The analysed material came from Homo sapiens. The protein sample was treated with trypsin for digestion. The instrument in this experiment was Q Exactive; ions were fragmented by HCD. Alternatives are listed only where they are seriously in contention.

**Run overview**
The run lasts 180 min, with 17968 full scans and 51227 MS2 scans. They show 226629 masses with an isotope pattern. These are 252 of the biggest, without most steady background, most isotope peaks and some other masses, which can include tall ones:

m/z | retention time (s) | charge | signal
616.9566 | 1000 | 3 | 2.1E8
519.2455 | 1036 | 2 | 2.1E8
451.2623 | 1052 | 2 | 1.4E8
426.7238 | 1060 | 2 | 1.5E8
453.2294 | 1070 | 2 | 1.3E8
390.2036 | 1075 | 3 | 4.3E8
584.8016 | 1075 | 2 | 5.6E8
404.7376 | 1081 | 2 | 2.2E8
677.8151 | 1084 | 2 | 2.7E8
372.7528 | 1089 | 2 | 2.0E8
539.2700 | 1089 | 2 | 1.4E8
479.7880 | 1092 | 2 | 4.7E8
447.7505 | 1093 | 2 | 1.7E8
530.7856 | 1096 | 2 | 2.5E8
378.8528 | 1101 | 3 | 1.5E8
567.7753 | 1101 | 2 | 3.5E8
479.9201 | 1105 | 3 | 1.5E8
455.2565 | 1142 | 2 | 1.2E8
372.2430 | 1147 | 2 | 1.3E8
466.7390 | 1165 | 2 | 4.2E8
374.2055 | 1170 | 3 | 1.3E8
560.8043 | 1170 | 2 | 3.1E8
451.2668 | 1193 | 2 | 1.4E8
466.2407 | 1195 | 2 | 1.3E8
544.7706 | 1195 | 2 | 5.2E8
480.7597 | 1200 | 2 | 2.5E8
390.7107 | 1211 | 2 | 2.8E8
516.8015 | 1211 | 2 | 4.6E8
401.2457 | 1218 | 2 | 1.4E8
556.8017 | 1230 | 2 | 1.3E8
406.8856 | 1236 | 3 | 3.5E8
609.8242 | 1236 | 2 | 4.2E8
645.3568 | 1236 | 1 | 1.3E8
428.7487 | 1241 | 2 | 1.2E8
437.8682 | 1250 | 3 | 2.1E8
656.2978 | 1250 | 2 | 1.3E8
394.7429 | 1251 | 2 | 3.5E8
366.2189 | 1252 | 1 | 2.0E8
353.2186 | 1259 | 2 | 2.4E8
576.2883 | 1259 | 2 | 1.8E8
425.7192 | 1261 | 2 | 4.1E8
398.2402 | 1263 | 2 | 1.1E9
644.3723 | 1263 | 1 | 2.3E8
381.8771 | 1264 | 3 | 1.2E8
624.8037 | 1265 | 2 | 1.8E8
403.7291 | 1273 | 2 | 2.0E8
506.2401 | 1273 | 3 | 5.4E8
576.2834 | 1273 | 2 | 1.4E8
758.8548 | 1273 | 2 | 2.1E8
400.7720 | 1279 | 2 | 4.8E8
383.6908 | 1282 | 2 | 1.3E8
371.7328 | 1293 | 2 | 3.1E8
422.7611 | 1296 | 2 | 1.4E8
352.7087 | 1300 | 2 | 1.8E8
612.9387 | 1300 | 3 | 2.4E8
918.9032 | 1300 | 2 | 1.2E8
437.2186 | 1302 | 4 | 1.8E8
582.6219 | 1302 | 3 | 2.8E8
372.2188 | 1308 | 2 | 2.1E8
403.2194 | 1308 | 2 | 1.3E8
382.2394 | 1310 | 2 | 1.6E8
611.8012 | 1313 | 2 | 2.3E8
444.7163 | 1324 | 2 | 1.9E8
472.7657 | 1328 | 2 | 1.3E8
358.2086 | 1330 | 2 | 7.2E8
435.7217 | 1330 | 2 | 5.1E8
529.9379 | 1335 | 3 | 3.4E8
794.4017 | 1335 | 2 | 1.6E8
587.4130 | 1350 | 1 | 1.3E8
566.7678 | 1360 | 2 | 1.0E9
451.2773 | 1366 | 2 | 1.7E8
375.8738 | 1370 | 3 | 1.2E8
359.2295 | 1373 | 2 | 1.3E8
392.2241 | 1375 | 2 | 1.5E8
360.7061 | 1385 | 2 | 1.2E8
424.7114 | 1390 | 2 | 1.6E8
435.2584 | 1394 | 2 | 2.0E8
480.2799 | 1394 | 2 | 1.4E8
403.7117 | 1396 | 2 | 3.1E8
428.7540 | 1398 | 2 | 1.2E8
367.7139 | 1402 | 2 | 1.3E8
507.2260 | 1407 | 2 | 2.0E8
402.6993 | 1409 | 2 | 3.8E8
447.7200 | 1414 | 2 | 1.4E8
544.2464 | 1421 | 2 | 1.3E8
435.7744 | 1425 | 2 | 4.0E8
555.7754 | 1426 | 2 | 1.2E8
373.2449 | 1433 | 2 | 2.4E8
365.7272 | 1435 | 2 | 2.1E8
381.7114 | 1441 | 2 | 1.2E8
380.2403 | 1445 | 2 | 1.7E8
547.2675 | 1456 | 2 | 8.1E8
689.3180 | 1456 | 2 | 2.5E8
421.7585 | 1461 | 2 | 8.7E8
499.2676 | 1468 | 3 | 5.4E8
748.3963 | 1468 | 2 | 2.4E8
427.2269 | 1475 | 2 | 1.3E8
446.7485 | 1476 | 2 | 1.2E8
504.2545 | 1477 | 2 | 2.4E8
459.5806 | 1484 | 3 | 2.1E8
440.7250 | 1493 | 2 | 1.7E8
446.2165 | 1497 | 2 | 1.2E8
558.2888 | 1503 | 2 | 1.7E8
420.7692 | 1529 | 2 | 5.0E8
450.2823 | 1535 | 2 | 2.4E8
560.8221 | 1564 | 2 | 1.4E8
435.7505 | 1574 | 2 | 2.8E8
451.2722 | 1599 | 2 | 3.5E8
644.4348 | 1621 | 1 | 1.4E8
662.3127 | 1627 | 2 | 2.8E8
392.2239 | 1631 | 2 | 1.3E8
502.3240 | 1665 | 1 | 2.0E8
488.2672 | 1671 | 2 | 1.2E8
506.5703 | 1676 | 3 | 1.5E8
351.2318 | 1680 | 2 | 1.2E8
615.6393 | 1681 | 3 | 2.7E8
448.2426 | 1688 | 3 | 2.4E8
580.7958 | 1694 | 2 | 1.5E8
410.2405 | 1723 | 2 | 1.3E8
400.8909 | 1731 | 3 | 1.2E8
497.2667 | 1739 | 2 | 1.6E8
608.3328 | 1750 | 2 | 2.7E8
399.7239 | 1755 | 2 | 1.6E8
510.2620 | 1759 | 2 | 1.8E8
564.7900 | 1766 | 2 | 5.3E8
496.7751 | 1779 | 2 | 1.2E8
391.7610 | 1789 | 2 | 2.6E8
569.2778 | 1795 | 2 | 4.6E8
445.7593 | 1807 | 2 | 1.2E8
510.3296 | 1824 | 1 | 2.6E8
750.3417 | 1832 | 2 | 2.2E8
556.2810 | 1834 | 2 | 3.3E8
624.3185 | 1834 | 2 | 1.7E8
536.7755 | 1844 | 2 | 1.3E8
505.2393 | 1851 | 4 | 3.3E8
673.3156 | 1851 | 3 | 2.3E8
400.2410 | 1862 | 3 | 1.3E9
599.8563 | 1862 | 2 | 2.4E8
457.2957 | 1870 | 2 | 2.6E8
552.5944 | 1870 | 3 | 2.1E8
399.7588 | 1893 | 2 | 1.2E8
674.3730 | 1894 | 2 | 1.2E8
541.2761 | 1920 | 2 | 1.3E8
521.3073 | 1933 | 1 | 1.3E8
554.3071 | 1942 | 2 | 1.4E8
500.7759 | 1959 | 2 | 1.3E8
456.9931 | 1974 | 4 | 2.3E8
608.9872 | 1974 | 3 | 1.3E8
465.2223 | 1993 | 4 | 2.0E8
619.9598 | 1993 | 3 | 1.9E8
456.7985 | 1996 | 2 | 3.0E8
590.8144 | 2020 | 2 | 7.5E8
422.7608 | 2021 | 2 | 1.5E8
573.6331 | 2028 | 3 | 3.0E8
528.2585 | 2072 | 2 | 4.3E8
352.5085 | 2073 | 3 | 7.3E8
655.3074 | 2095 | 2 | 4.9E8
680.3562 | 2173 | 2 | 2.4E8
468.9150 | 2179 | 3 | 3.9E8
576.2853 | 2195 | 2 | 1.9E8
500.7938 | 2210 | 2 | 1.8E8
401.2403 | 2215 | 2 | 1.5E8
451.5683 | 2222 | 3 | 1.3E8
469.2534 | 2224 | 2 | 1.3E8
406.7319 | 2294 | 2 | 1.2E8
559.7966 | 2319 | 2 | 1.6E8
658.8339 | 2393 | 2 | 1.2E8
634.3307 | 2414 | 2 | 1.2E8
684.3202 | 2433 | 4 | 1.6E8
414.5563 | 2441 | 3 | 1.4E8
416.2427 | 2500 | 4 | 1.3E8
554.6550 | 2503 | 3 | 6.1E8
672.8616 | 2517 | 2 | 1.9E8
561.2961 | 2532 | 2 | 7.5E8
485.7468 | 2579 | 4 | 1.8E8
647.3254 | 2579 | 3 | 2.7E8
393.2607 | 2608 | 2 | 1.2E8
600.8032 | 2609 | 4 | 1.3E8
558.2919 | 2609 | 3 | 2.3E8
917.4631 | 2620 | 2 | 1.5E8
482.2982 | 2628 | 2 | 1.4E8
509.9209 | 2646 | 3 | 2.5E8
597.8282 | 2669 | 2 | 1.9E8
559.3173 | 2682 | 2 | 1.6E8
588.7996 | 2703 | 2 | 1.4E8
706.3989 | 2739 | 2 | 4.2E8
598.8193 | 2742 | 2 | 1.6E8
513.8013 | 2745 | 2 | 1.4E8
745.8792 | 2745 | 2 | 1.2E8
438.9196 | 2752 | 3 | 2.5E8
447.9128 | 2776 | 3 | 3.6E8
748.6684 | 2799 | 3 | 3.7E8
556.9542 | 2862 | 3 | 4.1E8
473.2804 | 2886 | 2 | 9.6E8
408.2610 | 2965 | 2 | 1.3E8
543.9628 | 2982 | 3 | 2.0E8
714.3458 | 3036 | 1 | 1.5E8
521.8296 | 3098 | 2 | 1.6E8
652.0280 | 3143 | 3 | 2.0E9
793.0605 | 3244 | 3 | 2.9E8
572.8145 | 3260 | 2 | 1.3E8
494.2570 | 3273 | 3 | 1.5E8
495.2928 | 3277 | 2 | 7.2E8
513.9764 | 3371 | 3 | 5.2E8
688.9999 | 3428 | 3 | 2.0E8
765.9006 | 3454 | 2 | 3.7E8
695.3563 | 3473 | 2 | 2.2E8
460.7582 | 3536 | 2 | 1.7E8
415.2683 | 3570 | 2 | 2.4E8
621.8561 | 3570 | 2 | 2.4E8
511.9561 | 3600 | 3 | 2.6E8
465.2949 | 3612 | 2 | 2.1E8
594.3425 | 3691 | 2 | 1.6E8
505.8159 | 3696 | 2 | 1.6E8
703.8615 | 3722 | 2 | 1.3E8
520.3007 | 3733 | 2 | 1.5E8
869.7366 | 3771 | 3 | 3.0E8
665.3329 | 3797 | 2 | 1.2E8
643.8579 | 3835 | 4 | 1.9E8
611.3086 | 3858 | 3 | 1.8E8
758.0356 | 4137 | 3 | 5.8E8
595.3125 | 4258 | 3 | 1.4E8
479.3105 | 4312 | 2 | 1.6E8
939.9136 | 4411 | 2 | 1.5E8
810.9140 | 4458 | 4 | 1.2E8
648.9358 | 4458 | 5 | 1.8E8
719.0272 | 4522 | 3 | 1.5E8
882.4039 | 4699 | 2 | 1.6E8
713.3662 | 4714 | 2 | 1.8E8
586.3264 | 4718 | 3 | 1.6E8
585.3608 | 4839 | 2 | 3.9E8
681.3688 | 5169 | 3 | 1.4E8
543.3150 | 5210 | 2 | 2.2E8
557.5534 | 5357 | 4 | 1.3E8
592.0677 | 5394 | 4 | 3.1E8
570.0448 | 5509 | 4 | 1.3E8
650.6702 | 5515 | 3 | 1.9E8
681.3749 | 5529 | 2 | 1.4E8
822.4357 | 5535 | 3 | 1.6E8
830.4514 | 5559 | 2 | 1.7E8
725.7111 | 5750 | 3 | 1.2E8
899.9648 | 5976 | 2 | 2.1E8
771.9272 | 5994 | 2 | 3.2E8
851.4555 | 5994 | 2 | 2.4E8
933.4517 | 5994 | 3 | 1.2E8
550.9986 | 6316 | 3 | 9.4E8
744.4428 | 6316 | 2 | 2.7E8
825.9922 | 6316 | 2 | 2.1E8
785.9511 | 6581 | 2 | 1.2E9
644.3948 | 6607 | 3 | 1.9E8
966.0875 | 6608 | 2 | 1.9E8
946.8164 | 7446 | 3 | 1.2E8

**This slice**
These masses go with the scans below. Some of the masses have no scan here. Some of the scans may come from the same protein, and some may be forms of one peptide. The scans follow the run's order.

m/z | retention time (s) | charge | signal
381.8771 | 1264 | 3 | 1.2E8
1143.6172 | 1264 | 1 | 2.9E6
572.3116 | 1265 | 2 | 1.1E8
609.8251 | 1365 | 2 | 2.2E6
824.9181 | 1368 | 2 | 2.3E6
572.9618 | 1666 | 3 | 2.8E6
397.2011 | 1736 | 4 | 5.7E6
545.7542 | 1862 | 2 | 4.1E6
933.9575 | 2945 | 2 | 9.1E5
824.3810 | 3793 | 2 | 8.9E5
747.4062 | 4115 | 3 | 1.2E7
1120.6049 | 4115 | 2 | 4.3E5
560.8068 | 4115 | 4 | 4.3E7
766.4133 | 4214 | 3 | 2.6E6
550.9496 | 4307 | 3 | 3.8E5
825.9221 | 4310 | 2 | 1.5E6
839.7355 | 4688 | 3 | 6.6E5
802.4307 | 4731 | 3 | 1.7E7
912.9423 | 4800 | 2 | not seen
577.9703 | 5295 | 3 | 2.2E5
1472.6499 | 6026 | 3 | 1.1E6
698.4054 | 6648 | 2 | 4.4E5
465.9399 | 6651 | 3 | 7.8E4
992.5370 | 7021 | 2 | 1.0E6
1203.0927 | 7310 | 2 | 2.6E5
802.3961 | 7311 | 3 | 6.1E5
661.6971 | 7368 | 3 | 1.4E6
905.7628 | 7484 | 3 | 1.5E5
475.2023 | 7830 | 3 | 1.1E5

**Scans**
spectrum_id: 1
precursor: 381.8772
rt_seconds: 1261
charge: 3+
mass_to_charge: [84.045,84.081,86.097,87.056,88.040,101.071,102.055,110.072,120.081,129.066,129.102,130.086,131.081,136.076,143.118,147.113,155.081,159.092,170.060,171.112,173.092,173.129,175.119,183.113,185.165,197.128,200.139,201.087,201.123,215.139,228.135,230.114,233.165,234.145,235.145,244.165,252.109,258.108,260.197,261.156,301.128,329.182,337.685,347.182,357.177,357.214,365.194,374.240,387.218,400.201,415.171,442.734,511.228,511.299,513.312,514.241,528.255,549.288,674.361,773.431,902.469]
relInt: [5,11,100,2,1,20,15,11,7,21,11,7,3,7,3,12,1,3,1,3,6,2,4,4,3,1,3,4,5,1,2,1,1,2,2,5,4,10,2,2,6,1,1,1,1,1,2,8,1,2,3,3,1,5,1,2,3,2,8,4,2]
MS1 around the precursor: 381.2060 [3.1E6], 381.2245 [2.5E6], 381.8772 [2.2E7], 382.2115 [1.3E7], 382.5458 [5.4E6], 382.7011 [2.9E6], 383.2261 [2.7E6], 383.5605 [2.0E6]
Putative peptide: IGAEVYHNLK (prob. 99%)
Protein: Alpha-enolase (ENO1, P06733)
Marked peaks: 147.11 y1+, 260.20 y2+, 374.24 y3+, 511.30 y4+, 674.36 y5+, 337.69 y5++, 773.43 y6+, 387.22 y6++, 902.47 y7+, 171.11 b2+, 129.10 y1-H2O+, 130.09 y1-NH3+, 357.21 y3-NH3+, 442.73 y7-H2O++, 143.12 a2+, 101.07 internal-GA-CO, 129.07 internal-GA, 173.09 internal-AE-CO, 200.14 internal-NL-CO, 201.09 internal-AE, 228.14 internal-NL, 252.11 internal-HN, 258.11 internal-GAE, 301.13 internal-YH, 357.18 internal-GAEV, 365.19 internal-HNL, 400.20 internal-VYH, 415.17 internal-YHN, 514.24 internal-VYHN, 528.26 internal-YHNL, 84.05 Imm-E-H2O, 84.08 Imm-K-NH3, 86.10 Imm-L/I, 87.06 Imm-N, 102.06 Imm-E, 110.07 Imm-H, 136.08 Imm-Y

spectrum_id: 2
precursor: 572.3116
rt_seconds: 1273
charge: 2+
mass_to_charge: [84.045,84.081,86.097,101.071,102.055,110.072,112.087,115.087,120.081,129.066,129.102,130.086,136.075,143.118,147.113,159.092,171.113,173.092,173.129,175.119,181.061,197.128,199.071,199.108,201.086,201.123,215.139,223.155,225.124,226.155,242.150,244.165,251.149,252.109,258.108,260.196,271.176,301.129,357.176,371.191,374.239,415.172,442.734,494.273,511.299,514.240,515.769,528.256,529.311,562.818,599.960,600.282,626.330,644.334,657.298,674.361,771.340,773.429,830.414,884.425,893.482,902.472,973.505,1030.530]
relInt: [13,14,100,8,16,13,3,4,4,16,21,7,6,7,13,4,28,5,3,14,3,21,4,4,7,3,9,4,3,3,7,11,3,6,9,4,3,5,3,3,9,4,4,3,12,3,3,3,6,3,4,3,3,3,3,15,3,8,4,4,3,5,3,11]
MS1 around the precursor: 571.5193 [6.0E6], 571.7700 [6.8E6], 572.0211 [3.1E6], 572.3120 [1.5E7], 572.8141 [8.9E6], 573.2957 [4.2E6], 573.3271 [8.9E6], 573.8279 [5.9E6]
Same neutral mass as scan 1, in a different charge state and at about the same time. Recurring here: scan 1's b2+, y1+, y2+, y3+, y4+, y5+, y6+ and y7+.
Putative peptide: IGAEVYHNLK (prob. 99%)
Protein: Alpha-enolase (ENO1, P06733)
Marked peaks: 147.11 y1+, 260.20 y2+, 374.24 y3+, 511.30 y4+, 674.36 y5+, 773.43 y6+, 902.47 y7+, 973.51 y8+, 1030.53 y9+, 515.77 y9++, 171.11 b2+, 242.15 b3+, 371.19 b4+, 884.43 b8+, 129.10 y1-H2O+, 130.09 y1-NH3+, 494.27 y4-NH3+, 442.73 y7-H2O++, 143.12 a2+, 101.07 internal-GA-CO, 129.07 internal-GA, 173.09 internal-AE-CO, 201.09 internal-AE, 252.11 internal-HN, 258.11 internal-GAE, 301.13 internal-YH, 357.18 internal-GAEV, 415.17 internal-YHN, 514.24 internal-VYHN, 528.26 internal-YHNL, 84.05 Imm-E-H2O, 84.08 Imm-K-NH3, 86.10 Imm-L/I, 102.06 Imm-E, 110.07 Imm-H, 136.08 Imm-Y

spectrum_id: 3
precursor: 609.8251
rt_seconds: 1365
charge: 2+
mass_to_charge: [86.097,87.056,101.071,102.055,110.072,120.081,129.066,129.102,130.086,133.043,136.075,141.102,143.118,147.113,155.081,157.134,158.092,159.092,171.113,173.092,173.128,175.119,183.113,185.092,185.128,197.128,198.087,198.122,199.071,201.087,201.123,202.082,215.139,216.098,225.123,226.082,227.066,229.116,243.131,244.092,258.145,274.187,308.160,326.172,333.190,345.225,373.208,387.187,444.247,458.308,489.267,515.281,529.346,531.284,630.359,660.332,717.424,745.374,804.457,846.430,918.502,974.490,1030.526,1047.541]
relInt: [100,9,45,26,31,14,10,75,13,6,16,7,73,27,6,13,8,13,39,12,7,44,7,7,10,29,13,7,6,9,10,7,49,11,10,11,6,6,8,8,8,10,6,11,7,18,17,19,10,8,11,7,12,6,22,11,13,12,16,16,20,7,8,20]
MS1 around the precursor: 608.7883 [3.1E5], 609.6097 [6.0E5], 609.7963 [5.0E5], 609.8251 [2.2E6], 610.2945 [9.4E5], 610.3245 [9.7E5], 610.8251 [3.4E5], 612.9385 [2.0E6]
Putative peptide: LAQGEYIAPEK (prob. 50%)
Protein: Long-chain-fatty-acid--CoA ligase 5 (ACSL5, Q9ULC5) (or a close relative), if the peptide is right
Marked peaks: 147.11 y1+, 373.21 y3+, 444.25 y4+, 185.13 b2+, 846.43 b8+, 129.10 y1-H2O+, 130.09 y1-NH3+, 258.15 y2-H2O+, 157.13 a2+, 86.10 Imm-L/I, 101.07 Imm-Q, 102.06 Imm-E, 136.08 Imm-Y

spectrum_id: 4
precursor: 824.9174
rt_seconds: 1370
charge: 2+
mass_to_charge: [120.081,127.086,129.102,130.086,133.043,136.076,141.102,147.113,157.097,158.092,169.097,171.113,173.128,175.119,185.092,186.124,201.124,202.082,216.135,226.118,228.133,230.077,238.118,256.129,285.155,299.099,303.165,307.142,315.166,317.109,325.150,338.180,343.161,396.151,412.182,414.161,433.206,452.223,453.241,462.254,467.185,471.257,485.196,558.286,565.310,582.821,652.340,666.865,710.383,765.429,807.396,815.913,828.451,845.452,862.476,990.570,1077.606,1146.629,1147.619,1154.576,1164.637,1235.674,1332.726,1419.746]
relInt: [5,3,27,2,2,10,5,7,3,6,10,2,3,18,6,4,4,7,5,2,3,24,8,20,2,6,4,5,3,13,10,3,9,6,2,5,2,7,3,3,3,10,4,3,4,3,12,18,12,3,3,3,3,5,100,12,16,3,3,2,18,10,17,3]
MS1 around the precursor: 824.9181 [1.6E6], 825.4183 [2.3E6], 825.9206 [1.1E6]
Putative peptide: (+57.02)-GDSPASSKPISINYR (prob. 75%)
Protein: Fibronectin (FN1, P02751), if the peptide is right
Marked peaks: 175.12 y1+, 338.18 y2+, 452.22 y3+, 565.31 y4+, 652.34 y5+, 765.43 y6+, 862.48 y7+, 990.57 y8+, 1077.61 y9+, 1164.64 y10+, 582.82 y10++, 1235.67 y11+, 1332.73 y12+, 666.87 y12++, 1419.75 y13+, 710.38 y13++, 230.08 b2+, 317.11 b3+, 414.16 b4+, 485.20 b5+, 158.09 y1-NH3+, 845.45 y7-NH3+, 1146.63 y10-H2O+, 1147.62 y10-NH3+, 299.10 b3-H2O+, 396.15 b4-H2O+, 467.19 b5-H2O+, 202.08 a2+, 815.91 precursor-H2O++, 141.10 internal-PA-CO, 157.10 internal-SP-CO, 169.10 internal-PA, 173.13 internal-IS-CO, 185.09 internal-SP, 201.12 internal-IS, 216.14 internal-SK, 228.13 internal-IN, 238.12 internal-SPA-H2O, 256.13 internal-SPA, 285.16 internal-SSK-H2O, 303.17 internal-SSK, 315.17 internal-SIN, 343.16 internal-SPAS, 471.26 internal-PASSK, 136.08 Imm-Y

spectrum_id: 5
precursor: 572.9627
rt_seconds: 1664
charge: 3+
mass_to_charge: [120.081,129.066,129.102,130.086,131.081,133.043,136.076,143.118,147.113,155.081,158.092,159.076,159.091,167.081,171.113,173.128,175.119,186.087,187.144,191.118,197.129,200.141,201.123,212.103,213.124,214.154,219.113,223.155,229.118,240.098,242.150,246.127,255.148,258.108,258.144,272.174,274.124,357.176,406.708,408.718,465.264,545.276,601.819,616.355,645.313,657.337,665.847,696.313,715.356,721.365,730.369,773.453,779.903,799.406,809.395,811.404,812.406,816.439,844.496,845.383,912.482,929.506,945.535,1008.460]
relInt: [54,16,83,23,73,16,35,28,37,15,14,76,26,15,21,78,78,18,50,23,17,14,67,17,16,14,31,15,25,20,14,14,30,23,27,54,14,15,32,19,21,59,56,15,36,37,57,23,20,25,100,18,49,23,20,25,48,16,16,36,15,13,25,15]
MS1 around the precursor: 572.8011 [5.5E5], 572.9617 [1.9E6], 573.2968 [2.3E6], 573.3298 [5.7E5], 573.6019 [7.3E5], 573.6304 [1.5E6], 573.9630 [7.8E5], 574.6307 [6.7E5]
Putative peptide: SAVEQLC(+57.02)LAESTRPR (prob. 99%)
Protein: Pleckstrin homology domain-containing family A member 5 (PLEKHA5, Q9HAU0)
Marked peaks: 175.12 y1+, 272.17 y2+, 616.36 y5+, 816.44 y7+, 408.72 y7++, 929.51 y8+, 465.26 y8++, 545.28 y9++, 601.82 y10++, 665.85 y11++, 730.37 y12++, 779.90 y13++, 159.08 b2+, 258.14 b3+, 158.09 y1-NH3+, 255.15 y2-NH3+, 799.41 y7-NH3+, 912.48 y8-NH3+, 657.34 y11-NH3++, 721.37 y12-H2O++, 131.08 a2+, 143.12 internal-AV-CO, 171.11 internal-AV, 201.12 internal-VE-CO, 214.15 internal-QL-CO, 229.12 internal-VE, 240.10 internal-EQ-H2O, 242.15 internal-QL, 246.13 internal-LC(+57.02)-CO, 258.11 internal-EQ, 274.12 internal-LC(+57.02), 357.18 internal-VEQ, 133.04 Imm-C(cam)

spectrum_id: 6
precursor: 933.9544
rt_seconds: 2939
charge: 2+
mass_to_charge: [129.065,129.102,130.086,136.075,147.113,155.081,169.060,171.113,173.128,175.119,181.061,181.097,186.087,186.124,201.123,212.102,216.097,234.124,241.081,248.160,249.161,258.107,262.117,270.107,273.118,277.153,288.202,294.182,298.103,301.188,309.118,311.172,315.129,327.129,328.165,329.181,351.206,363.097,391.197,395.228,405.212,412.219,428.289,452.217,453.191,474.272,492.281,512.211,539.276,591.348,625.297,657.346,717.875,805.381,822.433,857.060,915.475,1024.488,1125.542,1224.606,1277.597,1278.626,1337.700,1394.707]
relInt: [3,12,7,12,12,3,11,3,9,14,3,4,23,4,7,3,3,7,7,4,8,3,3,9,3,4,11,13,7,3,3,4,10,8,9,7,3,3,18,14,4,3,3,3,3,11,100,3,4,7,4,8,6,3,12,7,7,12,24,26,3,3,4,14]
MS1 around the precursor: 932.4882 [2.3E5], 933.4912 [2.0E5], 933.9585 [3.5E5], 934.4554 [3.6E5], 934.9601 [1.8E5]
Putative peptide: GQESAGIVTSDGSSVPTFK (prob. 99%)
Protein: Amidophosphoribosyltransferase (PPAT, Q06203)
Marked peaks: 147.11 y1+, 294.18 y2+, 395.23 y3+, 492.28 y4+, 591.35 y5+, 822.43 y8+, 1024.49 y10+, 1125.54 y11+, 1224.61 y12+, 1337.70 y13+, 1394.71 y14+, 186.09 b2+, 315.13 b3+, 129.10 y1-H2O+, 130.09 y1-NH3+, 277.15 y2-NH3+, 474.27 y4-H2O+, 169.06 b2-NH3+, 298.10 b3-NH3+, 512.21 b6-H2O+, 625.30 b7-H2O+, 129.07 internal-AG, 171.11 internal-GI, 173.13 internal-VT-CO, 201.12 internal-VT, 216.10 internal-SAG, 258.11 internal-QE, 329.18 internal-SAGI

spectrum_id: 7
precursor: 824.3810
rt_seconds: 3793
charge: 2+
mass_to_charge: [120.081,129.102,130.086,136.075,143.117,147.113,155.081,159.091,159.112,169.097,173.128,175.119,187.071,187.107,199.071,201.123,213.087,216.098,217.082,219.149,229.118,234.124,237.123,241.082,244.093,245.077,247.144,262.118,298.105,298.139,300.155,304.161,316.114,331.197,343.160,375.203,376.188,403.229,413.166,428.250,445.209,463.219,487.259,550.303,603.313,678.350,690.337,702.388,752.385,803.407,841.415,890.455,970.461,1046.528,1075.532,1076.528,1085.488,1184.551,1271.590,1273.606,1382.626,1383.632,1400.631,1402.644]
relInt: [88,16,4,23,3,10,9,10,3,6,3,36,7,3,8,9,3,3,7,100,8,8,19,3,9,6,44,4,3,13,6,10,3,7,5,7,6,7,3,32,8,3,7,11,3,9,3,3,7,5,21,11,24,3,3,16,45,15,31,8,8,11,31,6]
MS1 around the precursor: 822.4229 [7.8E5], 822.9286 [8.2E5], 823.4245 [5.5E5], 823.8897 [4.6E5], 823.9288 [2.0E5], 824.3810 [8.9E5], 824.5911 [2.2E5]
Putative peptide: TYSGYWSLC(+57.02)AAVNR (prob. 90%)
Protein: Queuosine 5'-phosphate N-glycosylase/hydrolase (QNG1, Q5T6V5)
Marked peaks: 175.12 y1+, 690.34 y6+, 803.41 y7+, 890.46 y8+, 1076.53 y9+, 1383.63 y12+, 237.12 a2+, 136.08 Imm-Y, 159.09 Imm-W

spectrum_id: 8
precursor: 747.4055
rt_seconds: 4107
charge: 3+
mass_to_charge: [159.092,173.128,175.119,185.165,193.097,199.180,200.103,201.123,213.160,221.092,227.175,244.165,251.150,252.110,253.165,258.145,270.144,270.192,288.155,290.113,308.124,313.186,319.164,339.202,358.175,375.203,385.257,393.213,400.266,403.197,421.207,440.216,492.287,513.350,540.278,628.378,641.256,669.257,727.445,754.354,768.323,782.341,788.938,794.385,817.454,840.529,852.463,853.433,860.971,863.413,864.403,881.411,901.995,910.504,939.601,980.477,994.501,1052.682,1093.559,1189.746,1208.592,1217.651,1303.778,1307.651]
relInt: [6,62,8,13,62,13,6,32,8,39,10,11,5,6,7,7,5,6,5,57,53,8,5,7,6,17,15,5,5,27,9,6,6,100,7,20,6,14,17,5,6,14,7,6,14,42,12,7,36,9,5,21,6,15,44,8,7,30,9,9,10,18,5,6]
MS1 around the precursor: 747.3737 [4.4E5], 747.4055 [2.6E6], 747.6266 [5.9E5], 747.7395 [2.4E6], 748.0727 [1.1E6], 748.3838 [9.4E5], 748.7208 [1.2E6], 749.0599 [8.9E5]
Putative peptide: GYSLVSGGTDNHLVLVDLRPK (prob. 99%)
Protein: Serine hydroxymethyltransferase, mitochondrial (SHMT2, P34897)
Marked peaks: 244.17 y2+, 400.27 y3+, 513.35 y4+, 628.38 y5+, 727.45 y6+, 840.53 y7+, 939.60 y8+, 1052.68 y9+, 1189.75 y10+, 1303.78 y11+, 788.94 y14++, 817.45 y15++, 860.97 y16++, 910.50 y17++, 221.09 b2+, 308.12 b3+, 421.21 b4+, 852.46 y16-NH3++, 902.00 y17-NH3++, 290.11 b3-H2O+, 403.20 b4-H2O+, 193.10 a2+, 393.21 a4+, 173.13 internal-SL-CO, 185.17 internal-LV-CO, 201.12 internal-SL, 213.16 internal-LV, 251.15 internal-HL, 252.11 internal-NH, 270.19 internal-LR

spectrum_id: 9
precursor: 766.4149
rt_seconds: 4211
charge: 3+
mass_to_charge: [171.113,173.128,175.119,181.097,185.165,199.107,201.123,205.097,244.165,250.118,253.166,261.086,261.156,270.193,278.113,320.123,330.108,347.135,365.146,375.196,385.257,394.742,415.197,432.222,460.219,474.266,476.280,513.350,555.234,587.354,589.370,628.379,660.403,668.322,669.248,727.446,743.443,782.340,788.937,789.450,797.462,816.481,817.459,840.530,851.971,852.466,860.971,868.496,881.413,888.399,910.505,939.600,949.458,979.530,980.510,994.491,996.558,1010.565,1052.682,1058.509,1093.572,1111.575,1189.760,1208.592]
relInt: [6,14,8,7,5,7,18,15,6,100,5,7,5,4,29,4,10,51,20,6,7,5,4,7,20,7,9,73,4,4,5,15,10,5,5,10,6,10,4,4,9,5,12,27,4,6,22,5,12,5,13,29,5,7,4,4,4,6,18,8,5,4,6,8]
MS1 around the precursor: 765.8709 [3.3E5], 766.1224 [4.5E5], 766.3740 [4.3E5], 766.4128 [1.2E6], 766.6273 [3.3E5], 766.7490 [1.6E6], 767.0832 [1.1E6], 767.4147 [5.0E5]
Against scan 8, this peptide measures about 57.03 Da heavier. Recurring here: scan 8's y6+, y7+, y8+, y9+, y14++, y15++, y16++ and y17++. Shifted by that mass: scan 8's b2+ to 278.11, b3+ to 365.15.
Putative peptide: (+57.02)-GYSLVSGGTDNHLVLVDLRPK (prob. 70%)
Protein: Serine hydroxymethyltransferase, mitochondrial (SHMT2, P34897), if the peptide is right
Marked peaks: 244.17 y2+, 513.35 y4+, 628.38 y5+, 727.45 y6+, 840.53 y7+, 939.60 y8+, 1052.68 y9+, 788.94 y14++, 817.46 y15++, 860.97 y16++, 910.51 y17++, 1010.57 y19++, 278.11 b2+, 365.15 b3+, 851.97 y16-H2O++, 347.14 b3-H2O+, 460.22 b4-H2O+, 250.12 a2+, 173.13 internal-SL-CO, 201.12 internal-SL, 270.19 internal-LR, 852.47 y16-H2O++ isotope

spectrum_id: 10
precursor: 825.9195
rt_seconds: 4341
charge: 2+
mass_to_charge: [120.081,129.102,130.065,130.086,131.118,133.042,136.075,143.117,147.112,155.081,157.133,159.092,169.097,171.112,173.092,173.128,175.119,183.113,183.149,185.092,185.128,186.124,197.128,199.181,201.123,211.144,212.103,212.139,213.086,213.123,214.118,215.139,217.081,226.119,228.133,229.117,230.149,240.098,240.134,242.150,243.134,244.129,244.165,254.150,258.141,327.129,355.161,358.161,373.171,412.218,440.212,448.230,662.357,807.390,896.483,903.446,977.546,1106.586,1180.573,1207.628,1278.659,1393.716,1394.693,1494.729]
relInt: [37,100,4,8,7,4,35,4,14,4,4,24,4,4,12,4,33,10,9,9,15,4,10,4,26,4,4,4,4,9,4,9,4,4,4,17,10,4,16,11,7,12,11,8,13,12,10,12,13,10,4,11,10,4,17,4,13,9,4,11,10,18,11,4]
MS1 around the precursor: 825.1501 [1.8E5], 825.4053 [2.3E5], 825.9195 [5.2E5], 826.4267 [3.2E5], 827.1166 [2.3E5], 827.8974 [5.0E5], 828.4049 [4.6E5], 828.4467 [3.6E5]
Putative peptide: (+57.02)-VTDATETTITISWR (prob. 90%)
Protein: Fibronectin (FN1, P02751)
Marked peaks: 175.12 y1+, 448.23 y3+, 662.36 y5+, 977.55 y8+, 1106.59 y9+, 1207.63 y10+, 1278.66 y11+, 1393.72 y12+, 1494.73 y13+, 258.14 b2+, 373.17 b3+, 240.13 b2-H2O+, 355.16 b3-H2O+, 129.10 a1+, 230.15 a2+, 155.08 internal-AT-H2O, 173.09 internal-AT, 173.13 internal-IS-CO, 183.11 internal-IS-H2O, 197.13 internal-TI-H2O, 201.12 internal-IS, 215.14 internal-TI, 217.08 internal-TD, 159.09 Imm-W

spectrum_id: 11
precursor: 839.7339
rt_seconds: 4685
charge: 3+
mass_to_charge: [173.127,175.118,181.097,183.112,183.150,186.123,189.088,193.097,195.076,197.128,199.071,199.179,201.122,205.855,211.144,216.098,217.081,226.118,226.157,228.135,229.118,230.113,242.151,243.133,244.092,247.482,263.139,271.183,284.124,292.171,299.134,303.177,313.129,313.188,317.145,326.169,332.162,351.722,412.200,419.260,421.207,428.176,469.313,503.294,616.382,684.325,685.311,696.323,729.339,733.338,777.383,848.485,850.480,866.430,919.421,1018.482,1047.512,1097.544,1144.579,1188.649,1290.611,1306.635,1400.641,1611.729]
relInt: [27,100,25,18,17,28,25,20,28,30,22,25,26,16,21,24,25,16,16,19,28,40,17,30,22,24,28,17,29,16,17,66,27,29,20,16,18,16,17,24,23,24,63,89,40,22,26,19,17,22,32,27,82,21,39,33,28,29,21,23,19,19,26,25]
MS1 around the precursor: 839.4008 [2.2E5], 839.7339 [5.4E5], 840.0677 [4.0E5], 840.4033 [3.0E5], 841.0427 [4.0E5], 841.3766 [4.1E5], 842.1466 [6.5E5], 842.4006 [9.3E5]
Putative peptide: KTSETEGWVVSSESC(+57.02)SFLSIGAR (prob. 90%)
Protein: Amidophosphoribosyltransferase (PPAT, Q06203)
Marked peaks: 175.12 y1+, 303.18 y3+, 503.29 y5+, 616.38 y6+, 850.48 y8+, 1097.54 y10+, 1400.64 y13+, 733.34 b7+, 919.42 b8+, 1018.48 b9+, 242.15 internal-IGA

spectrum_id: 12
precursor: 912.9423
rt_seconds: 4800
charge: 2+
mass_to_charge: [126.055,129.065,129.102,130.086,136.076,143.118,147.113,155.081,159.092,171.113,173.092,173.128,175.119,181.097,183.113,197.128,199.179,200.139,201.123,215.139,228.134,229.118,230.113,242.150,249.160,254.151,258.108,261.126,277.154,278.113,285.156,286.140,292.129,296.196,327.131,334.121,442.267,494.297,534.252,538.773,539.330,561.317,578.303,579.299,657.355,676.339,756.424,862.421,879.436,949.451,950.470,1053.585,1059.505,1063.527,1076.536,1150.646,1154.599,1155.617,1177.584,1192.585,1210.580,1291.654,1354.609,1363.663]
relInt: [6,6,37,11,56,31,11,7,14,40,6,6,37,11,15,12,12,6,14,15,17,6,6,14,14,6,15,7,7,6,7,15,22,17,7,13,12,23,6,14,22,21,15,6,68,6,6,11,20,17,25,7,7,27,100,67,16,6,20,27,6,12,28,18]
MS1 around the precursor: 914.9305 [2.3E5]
Putative peptide: AVATQGSFNSWDWVTR (prob. 99%)
Protein: Contactin-associated protein 1 (CNTNAP1, P78357)
Marked peaks: 175.12 y1+, 561.32 y4+, 676.34 y5+, 862.42 y6+, 949.45 y7+, 1210.58 y9+, 1354.61 y11+, 171.11 b2+, 242.15 b3+, 143.12 a2+, 159.09 Imm-W

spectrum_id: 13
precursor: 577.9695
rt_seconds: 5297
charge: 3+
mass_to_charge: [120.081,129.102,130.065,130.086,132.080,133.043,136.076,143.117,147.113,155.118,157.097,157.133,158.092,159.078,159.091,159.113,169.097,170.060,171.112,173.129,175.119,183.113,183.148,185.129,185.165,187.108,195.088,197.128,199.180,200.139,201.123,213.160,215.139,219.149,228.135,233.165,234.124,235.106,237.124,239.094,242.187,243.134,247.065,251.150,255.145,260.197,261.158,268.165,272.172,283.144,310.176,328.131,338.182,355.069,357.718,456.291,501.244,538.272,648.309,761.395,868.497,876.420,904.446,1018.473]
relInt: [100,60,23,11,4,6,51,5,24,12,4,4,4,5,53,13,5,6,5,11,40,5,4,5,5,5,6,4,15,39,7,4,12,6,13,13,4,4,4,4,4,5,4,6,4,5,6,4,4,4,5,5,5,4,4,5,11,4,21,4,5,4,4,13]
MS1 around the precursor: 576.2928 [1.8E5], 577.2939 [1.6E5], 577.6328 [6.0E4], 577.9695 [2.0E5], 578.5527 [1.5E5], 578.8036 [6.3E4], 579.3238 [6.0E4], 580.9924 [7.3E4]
Putative peptide: IKIEANWDLFYYR selected as M+1 (prob. 98%)
Protein: DnaJ homolog subfamily C member 13 (DNAJC13, O75165)
Marked peaks: 175.12 y1+, 338.18 y2+, 501.24 y3+, 648.31 y4+, 761.40 y5+, 876.42 y6+, 242.19 b2+, 158.09 y1-NH3+, 215.14 internal-IE-CO, 233.17 internal-LF-CO, 243.13 internal-IE, 261.16 internal-LF, 120.08 Imm-F, 136.08 Imm-Y, 159.09 Imm-W

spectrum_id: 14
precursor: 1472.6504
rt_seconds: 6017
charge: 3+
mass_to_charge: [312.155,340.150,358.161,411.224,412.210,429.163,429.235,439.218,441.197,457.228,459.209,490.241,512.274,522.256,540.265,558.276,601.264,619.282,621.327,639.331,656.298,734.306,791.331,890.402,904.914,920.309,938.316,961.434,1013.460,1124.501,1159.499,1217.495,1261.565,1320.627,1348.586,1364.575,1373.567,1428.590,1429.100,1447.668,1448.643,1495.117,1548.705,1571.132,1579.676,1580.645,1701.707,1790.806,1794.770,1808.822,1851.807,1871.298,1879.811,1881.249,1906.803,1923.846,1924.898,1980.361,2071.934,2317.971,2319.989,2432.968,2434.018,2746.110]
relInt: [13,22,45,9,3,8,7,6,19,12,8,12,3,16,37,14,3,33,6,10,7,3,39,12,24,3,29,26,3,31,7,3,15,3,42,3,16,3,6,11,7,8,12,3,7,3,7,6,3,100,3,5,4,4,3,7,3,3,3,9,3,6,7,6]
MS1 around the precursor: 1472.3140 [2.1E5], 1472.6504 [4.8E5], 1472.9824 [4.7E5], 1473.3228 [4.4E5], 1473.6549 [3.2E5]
Putative peptide: EEVVTVGNSVN(+0.98)EGLNQPTDDSC(+57.02)FDPYTVSHYAVGDEWER (prob. 55%) / EEVVTVGNSVNEGLN(+0.98)QPTDDSC(+57.02)FDPYTVSHYAVGDEWER (prob. 30%) / EEVVTVGNSVNEGLNQ(+0.98)PTDDSC(+57.02)FDPYTVSHYAVGDEWER (prob. 5%) / EEVVTVGNSVNEGLNQPTDDSC(+57.02)FDPYTVSHYAVGDEWER selected as M+1 (prob. 5%)
Protein: Fibronectin (FN1, P02751)
Marked peaks (best match): 490.24 y3+, 619.28 y4+, 734.31 y5+, 791.33 y6+, 890.40 y7+, 961.43 y8+, 1124.50 y9+, 1261.57 y10+, 1348.59 y11+, 1447.67 y12+, 1548.71 y13+, 1808.82 y15+, 904.91 y15++, 1923.85 y16+, 2317.97 y19+, 1159.50 y19++, 2746.11 y23+, 1373.57 y23++, 1579.68 y27++, 1701.71 y29++, 1794.77 y31++, 1980.36 y35++, 358.16 b3+, 457.23 b4+, 558.28 b5+, 601.26 y4-H2O+, 1790.81 y15-H2O+, 1906.80 y16-NH3+, 1364.58 y23-H2O++, 1428.59 y24-H2O++, 1429.10 y24-NH3++, 1871.30 y33-H2O++, 340.15 b3-H2O+, 439.22 b4-H2O+, 540.27 b5-H2O+, 639.33 b6-H2O+, 429.24 a4+, 429.16 internal-PTDD

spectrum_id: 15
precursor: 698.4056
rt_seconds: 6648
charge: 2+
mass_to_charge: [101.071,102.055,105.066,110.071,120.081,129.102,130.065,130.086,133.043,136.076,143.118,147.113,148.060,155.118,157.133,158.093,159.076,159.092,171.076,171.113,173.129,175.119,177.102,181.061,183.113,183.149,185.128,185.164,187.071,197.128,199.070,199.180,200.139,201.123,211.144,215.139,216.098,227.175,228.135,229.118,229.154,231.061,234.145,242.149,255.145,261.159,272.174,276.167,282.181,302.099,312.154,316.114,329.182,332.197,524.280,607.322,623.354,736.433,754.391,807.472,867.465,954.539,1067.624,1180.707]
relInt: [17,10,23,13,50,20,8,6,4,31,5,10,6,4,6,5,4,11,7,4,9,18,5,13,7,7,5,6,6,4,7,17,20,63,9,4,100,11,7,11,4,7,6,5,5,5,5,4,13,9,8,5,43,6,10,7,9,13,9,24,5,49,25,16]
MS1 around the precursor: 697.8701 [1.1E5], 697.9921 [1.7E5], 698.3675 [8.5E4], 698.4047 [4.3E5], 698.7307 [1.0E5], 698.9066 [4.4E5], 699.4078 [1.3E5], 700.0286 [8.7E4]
Putative peptide: SQLLFALVFTTR (prob. 85%) / SQILFALVFTTR (prob. 10%)
The sequence fits with Ile and with Leu.
Protein: ER lumen protein-retaining receptor 2 (KDELR2, P33947) (or a close relative)
Marked peaks (best match): 175.12 y1+, 276.17 y2+, 524.28 y4+, 623.35 y5+, 736.43 y6+, 807.47 y7+, 954.54 y8+, 1067.62 y9+, 1180.71 y10+, 216.10 b2+, 329.18 b3+, 158.09 y1-NH3+, 199.07 b2-NH3+, 312.15 b3-NH3+, 157.13 internal-AL-CO, 185.13 internal-AL, 199.18 internal-LL-CO, 227.18 internal-LL, 242.15 internal-QL, 261.16 internal-LF, 332.20 internal-LFA, 101.07 Imm-Q, 120.08 Imm-F

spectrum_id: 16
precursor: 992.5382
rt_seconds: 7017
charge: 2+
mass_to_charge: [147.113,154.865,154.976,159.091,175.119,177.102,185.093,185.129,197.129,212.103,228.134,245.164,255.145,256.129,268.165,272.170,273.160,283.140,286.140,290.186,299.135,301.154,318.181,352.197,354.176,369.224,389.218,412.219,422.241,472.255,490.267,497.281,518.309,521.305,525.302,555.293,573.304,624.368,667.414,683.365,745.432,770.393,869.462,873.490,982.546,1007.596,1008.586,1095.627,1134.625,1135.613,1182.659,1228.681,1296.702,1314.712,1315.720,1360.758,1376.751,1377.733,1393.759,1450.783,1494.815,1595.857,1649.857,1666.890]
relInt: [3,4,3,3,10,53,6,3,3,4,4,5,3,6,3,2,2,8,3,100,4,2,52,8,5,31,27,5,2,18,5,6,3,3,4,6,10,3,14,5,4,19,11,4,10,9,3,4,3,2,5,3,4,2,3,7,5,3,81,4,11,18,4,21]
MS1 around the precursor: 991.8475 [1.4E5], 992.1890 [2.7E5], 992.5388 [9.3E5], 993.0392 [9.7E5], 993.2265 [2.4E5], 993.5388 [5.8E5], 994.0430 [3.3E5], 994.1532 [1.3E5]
Putative peptide: (+57.02)-FLATTPNSLLVSWQPPR (prob. 70%)
Protein: Fibronectin (FN1, P02751), if the peptide is right
Marked peaks: 175.12 y1+, 272.17 y2+, 369.22 y3+, 497.28 y4+, 683.37 y5+, 770.39 y6+, 869.46 y7+, 982.55 y8+, 1095.63 y9+, 1182.66 y10+, 1296.70 y11+, 1393.76 y12+, 1494.82 y13+, 1595.86 y14+, 1666.89 y15+, 318.18 b2+, 389.22 b3+, 490.27 b4+, 255.15 y2-NH3+, 352.20 y3-NH3+, 1649.86 y15-NH3+, 472.26 b4-H2O+, 573.30 b5-H2O+, 177.10 a1+, 290.19 a2+, 185.13 internal-LA, 212.10 internal-PN, 299.14 internal-PNS, 412.22 internal-PNSL, 525.30 internal-PNSLL, 624.37 internal-PNSLLV, 159.09 Imm-W

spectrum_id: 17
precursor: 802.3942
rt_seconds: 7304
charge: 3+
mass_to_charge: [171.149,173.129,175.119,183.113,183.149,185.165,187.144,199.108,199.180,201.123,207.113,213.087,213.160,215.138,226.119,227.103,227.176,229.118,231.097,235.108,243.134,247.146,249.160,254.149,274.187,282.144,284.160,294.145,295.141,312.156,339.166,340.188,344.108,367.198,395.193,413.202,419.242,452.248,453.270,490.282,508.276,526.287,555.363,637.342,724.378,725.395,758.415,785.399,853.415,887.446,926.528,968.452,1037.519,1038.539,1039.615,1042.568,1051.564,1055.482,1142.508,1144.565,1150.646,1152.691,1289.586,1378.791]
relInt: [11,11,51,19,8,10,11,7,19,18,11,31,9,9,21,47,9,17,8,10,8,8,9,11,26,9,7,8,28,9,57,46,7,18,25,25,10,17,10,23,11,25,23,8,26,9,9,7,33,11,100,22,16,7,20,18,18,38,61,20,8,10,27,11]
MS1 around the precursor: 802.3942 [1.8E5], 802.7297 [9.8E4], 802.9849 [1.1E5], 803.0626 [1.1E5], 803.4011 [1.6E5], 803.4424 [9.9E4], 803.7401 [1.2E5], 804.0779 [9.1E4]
Putative peptide: ETVTILPGASFFSSDESFAMIR (prob. 99%)
Protein: Succinyl-CoA:3-ketoacid coenzyme A transferase 1, mitochondrial (OXCT1, P55809)
Marked peaks: 175.12 y1+, 419.24 y3+, 490.28 y4+, 637.34 y5+, 724.38 y6+, 853.42 y7+, 968.45 y8+, 1055.48 y9+, 1142.51 y10+, 1289.59 y11+, 231.10 b2+, 213.09 b2-H2O+, 312.16 b3-H2O+, 413.20 b4-H2O+, 526.29 b5-H2O+, 226.12 internal-PGA

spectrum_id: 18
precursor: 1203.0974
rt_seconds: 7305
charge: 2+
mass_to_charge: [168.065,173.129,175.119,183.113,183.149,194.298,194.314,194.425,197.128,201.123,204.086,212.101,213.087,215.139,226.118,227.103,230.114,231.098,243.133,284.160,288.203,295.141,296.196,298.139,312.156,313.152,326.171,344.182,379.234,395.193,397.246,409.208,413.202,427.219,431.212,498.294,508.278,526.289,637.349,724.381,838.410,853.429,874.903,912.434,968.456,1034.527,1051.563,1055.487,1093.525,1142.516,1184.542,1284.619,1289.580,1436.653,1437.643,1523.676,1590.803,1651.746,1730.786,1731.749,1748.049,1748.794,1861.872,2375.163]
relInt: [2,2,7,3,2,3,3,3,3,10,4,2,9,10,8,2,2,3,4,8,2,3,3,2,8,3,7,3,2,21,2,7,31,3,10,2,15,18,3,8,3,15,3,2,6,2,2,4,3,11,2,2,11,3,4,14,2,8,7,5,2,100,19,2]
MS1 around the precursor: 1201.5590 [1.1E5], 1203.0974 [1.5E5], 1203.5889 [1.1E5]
The same neutral mass as scan 17, at another charge and at about the same time. Recurring here: scan 17's y1+, y5+, y6+, y7+, y8+, y9+, y10+ and y11+.
Putative peptide: ETVTILPGASFFSSDESFAMIR (prob. 90%)
Protein: Succinyl-CoA:3-ketoacid coenzyme A transferase 1, mitochondrial (OXCT1, P55809)
Marked peaks: 175.12 y1+, 288.20 y2+, 637.35 y5+, 724.38 y6+, 853.43 y7+, 968.46 y8+, 1055.49 y9+, 1142.52 y10+, 1289.58 y11+, 1436.65 y12+, 1523.68 y13+, 1651.75 y15+, 1748.79 y16+, 874.90 y16++, 1861.87 y17+, 231.10 b2+, 431.21 b4+, 1730.79 y16-H2O+, 1731.75 y16-NH3+, 213.09 b2-H2O+, 312.16 b3-H2O+, 413.20 b4-H2O+, 526.29 b5-H2O+, 173.13 internal-TV-CO, 183.11 internal-TV-H2O, 197.13 internal-TI-H2O, 201.12 internal-TV, 215.14 internal-TI, 226.12 internal-PGA, 295.14 internal-FF, 313.15 internal-PGAS

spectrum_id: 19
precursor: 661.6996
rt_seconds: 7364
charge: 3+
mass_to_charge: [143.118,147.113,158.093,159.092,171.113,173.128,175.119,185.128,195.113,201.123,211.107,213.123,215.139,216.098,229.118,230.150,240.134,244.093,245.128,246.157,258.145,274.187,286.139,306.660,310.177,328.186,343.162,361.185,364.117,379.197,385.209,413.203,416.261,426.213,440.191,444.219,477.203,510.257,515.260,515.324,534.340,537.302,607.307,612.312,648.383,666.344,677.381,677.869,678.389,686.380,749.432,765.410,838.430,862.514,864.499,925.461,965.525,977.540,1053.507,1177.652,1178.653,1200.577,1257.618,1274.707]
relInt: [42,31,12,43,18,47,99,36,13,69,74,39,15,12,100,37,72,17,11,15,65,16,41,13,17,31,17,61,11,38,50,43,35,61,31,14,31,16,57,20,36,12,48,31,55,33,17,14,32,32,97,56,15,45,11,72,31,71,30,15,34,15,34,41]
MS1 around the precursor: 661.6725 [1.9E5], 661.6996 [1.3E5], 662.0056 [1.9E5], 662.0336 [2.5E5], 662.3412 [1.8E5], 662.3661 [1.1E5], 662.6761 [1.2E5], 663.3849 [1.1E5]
Putative peptide: (+57.02)-VTWAPPPSIDLTNFLVR (prob. 75%)
Protein: Fibronectin (FN1, P02751), if the peptide is right
Marked peaks: 175.12 y1+, 274.19 y2+, 534.34 y4+, 648.38 y5+, 749.43 y6+, 862.51 y7+, 977.54 y8+, 1177.65 y10+, 1274.71 y11+, 686.38 y12++, 258.15 b2+, 444.22 b3+, 515.26 b4+, 612.31 b5+, 158.09 y1-NH3+, 537.30 y9-NH3++, 677.38 y12-H2O++, 677.87 y12-NH3++, 240.13 b2-H2O+, 426.21 b3-H2O+, 230.15 a2+, 173.13 internal-SI-CO, 195.11 internal-PP, 201.12 internal-SI, 215.14 internal-LT, 216.10 internal-TN, 229.12 internal-ID, 379.20 internal-PPPS, 413.20 internal-PSID, 510.26 internal-PPSID, 607.31 internal-PPPSID, 159.09 Imm-W

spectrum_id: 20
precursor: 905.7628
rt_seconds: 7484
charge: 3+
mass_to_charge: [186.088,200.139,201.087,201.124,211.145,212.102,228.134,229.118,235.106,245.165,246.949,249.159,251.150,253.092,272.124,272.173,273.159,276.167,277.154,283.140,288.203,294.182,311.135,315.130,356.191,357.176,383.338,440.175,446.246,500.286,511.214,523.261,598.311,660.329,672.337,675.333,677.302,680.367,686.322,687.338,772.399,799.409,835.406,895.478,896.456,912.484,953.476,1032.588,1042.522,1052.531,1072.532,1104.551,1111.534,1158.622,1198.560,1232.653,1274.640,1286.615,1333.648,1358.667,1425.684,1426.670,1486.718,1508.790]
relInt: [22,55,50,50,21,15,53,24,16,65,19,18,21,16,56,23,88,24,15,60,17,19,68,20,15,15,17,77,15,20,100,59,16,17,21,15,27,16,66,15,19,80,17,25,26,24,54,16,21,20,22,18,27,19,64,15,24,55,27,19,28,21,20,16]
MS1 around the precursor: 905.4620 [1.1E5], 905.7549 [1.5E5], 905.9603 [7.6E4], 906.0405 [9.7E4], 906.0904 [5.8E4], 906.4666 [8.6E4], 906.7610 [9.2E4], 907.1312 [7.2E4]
Putative peptide: NIEGFVDLSDYQGGFC(+57.02)ILYGGFSR selected as M+1 (prob. 90%)
Protein: DnaJ homolog subfamily C member 13 (DNAJC13, O75165)
Marked peaks: 523.26 y5+, 686.32 y6+, 799.41 y7+, 912.48 y8+, 1072.53 y9+, 1333.65 y12+, 228.13 b2+, 357.18 b3+, 660.33 b6+, 895.48 y8-NH3+, 200.14 a2+

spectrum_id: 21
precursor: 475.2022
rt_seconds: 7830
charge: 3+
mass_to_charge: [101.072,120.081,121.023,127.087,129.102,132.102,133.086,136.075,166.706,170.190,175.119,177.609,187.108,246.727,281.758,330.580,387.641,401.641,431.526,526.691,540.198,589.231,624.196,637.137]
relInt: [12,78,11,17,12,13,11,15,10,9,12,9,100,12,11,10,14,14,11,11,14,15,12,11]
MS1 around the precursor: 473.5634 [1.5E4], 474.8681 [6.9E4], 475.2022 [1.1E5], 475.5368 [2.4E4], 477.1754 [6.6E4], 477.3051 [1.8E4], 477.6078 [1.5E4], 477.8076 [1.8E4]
Putative peptide: none found

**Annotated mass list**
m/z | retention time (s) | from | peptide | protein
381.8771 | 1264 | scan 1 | IGAEVYHNLK | ENO1
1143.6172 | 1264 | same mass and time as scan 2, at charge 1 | IGAEVYHNLK | ENO1
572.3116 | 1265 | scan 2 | IGAEVYHNLK | ENO1
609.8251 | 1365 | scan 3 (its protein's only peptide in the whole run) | LAQGEYIAPEK (only a guess) | ACSL5 (or a close relative), if the peptide is right (rests on one peptide)
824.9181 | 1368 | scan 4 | (+57.02)-GDSPASSKPISINYR (uncertain) | FN1, if the peptide is right
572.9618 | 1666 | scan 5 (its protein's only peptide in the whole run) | SAVEQLC(+57.02)LAESTRPR | PLEKHA5 (rests on one peptide)
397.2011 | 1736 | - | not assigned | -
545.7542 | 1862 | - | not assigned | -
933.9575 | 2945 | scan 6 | GQESAGIVTSDGSSVPTFK | PPAT
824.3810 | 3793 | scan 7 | TYSGYWSLC(+57.02)AAVNR | QNG1
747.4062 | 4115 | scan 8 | GYSLVSGGTDNHLVLVDLRPK | SHMT2
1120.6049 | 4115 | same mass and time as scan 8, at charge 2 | GYSLVSGGTDNHLVLVDLRPK | SHMT2
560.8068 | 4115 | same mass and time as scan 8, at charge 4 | GYSLVSGGTDNHLVLVDLRPK | SHMT2
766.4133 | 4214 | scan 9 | (+57.02)-GYSLVSGGTDNHLVLVDLRPK (uncertain) | SHMT2, if the peptide is right
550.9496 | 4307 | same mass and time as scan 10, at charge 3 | (+57.02)-VTDATETTITISWR | FN1
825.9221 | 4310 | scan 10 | (+57.02)-VTDATETTITISWR | FN1
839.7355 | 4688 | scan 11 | KTSETEGWVVSSESC(+57.02)SFLSIGAR | PPAT
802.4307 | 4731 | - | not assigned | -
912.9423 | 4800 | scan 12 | AVATQGSFNSWDWVTR | CNTNAP1
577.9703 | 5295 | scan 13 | IKIEANWDLFYYR selected as M+1 | DNAJC13
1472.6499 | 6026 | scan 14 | EEVVTVGNSVN(+0.98)EGLNQPTDDSC(+57.02)FDPYTVSHYAVGDEWER (modification uncertain) | FN1
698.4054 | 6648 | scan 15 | SQLLFALVFTTR | KDELR2 (or a close relative)
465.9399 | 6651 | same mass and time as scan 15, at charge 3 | SQLLFALVFTTR | KDELR2 (or a close relative)
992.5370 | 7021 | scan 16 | (+57.02)-FLATTPNSLLVSWQPPR (uncertain) | FN1, if the peptide is right
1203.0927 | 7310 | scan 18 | ETVTILPGASFFSSDESFAMIR | OXCT1
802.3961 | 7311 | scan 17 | ETVTILPGASFFSSDESFAMIR | OXCT1
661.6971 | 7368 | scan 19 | (+57.02)-VTWAPPPSIDLTNFLVR (uncertain) | FN1, if the peptide is right
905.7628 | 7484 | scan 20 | NIEGFVDLSDYQGGFC(+57.02)ILYGGFSR selected as M+1 | DNAJC13
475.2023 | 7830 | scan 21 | not assigned | -

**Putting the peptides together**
- Scans 6 and 11: 2 peptides of Amidophosphoribosyltransferase (PPAT, Q06203). These scans cover residues 44-62 and 223-245 of its 517 residues.
- Scans 10 and 14: 2 peptides of Fibronectin (FN1, P02751). These scans cover residues 1913-1926 and 2276-2314 of its 2477 residues. Scans 4, 16 and 19 may belong here too.
- Scans 13 and 20: 2 peptides of DnaJ homolog subfamily C member 13 (DNAJC13, O75165). These scans cover residues 155-178 and 752-764 of its 2243 residues.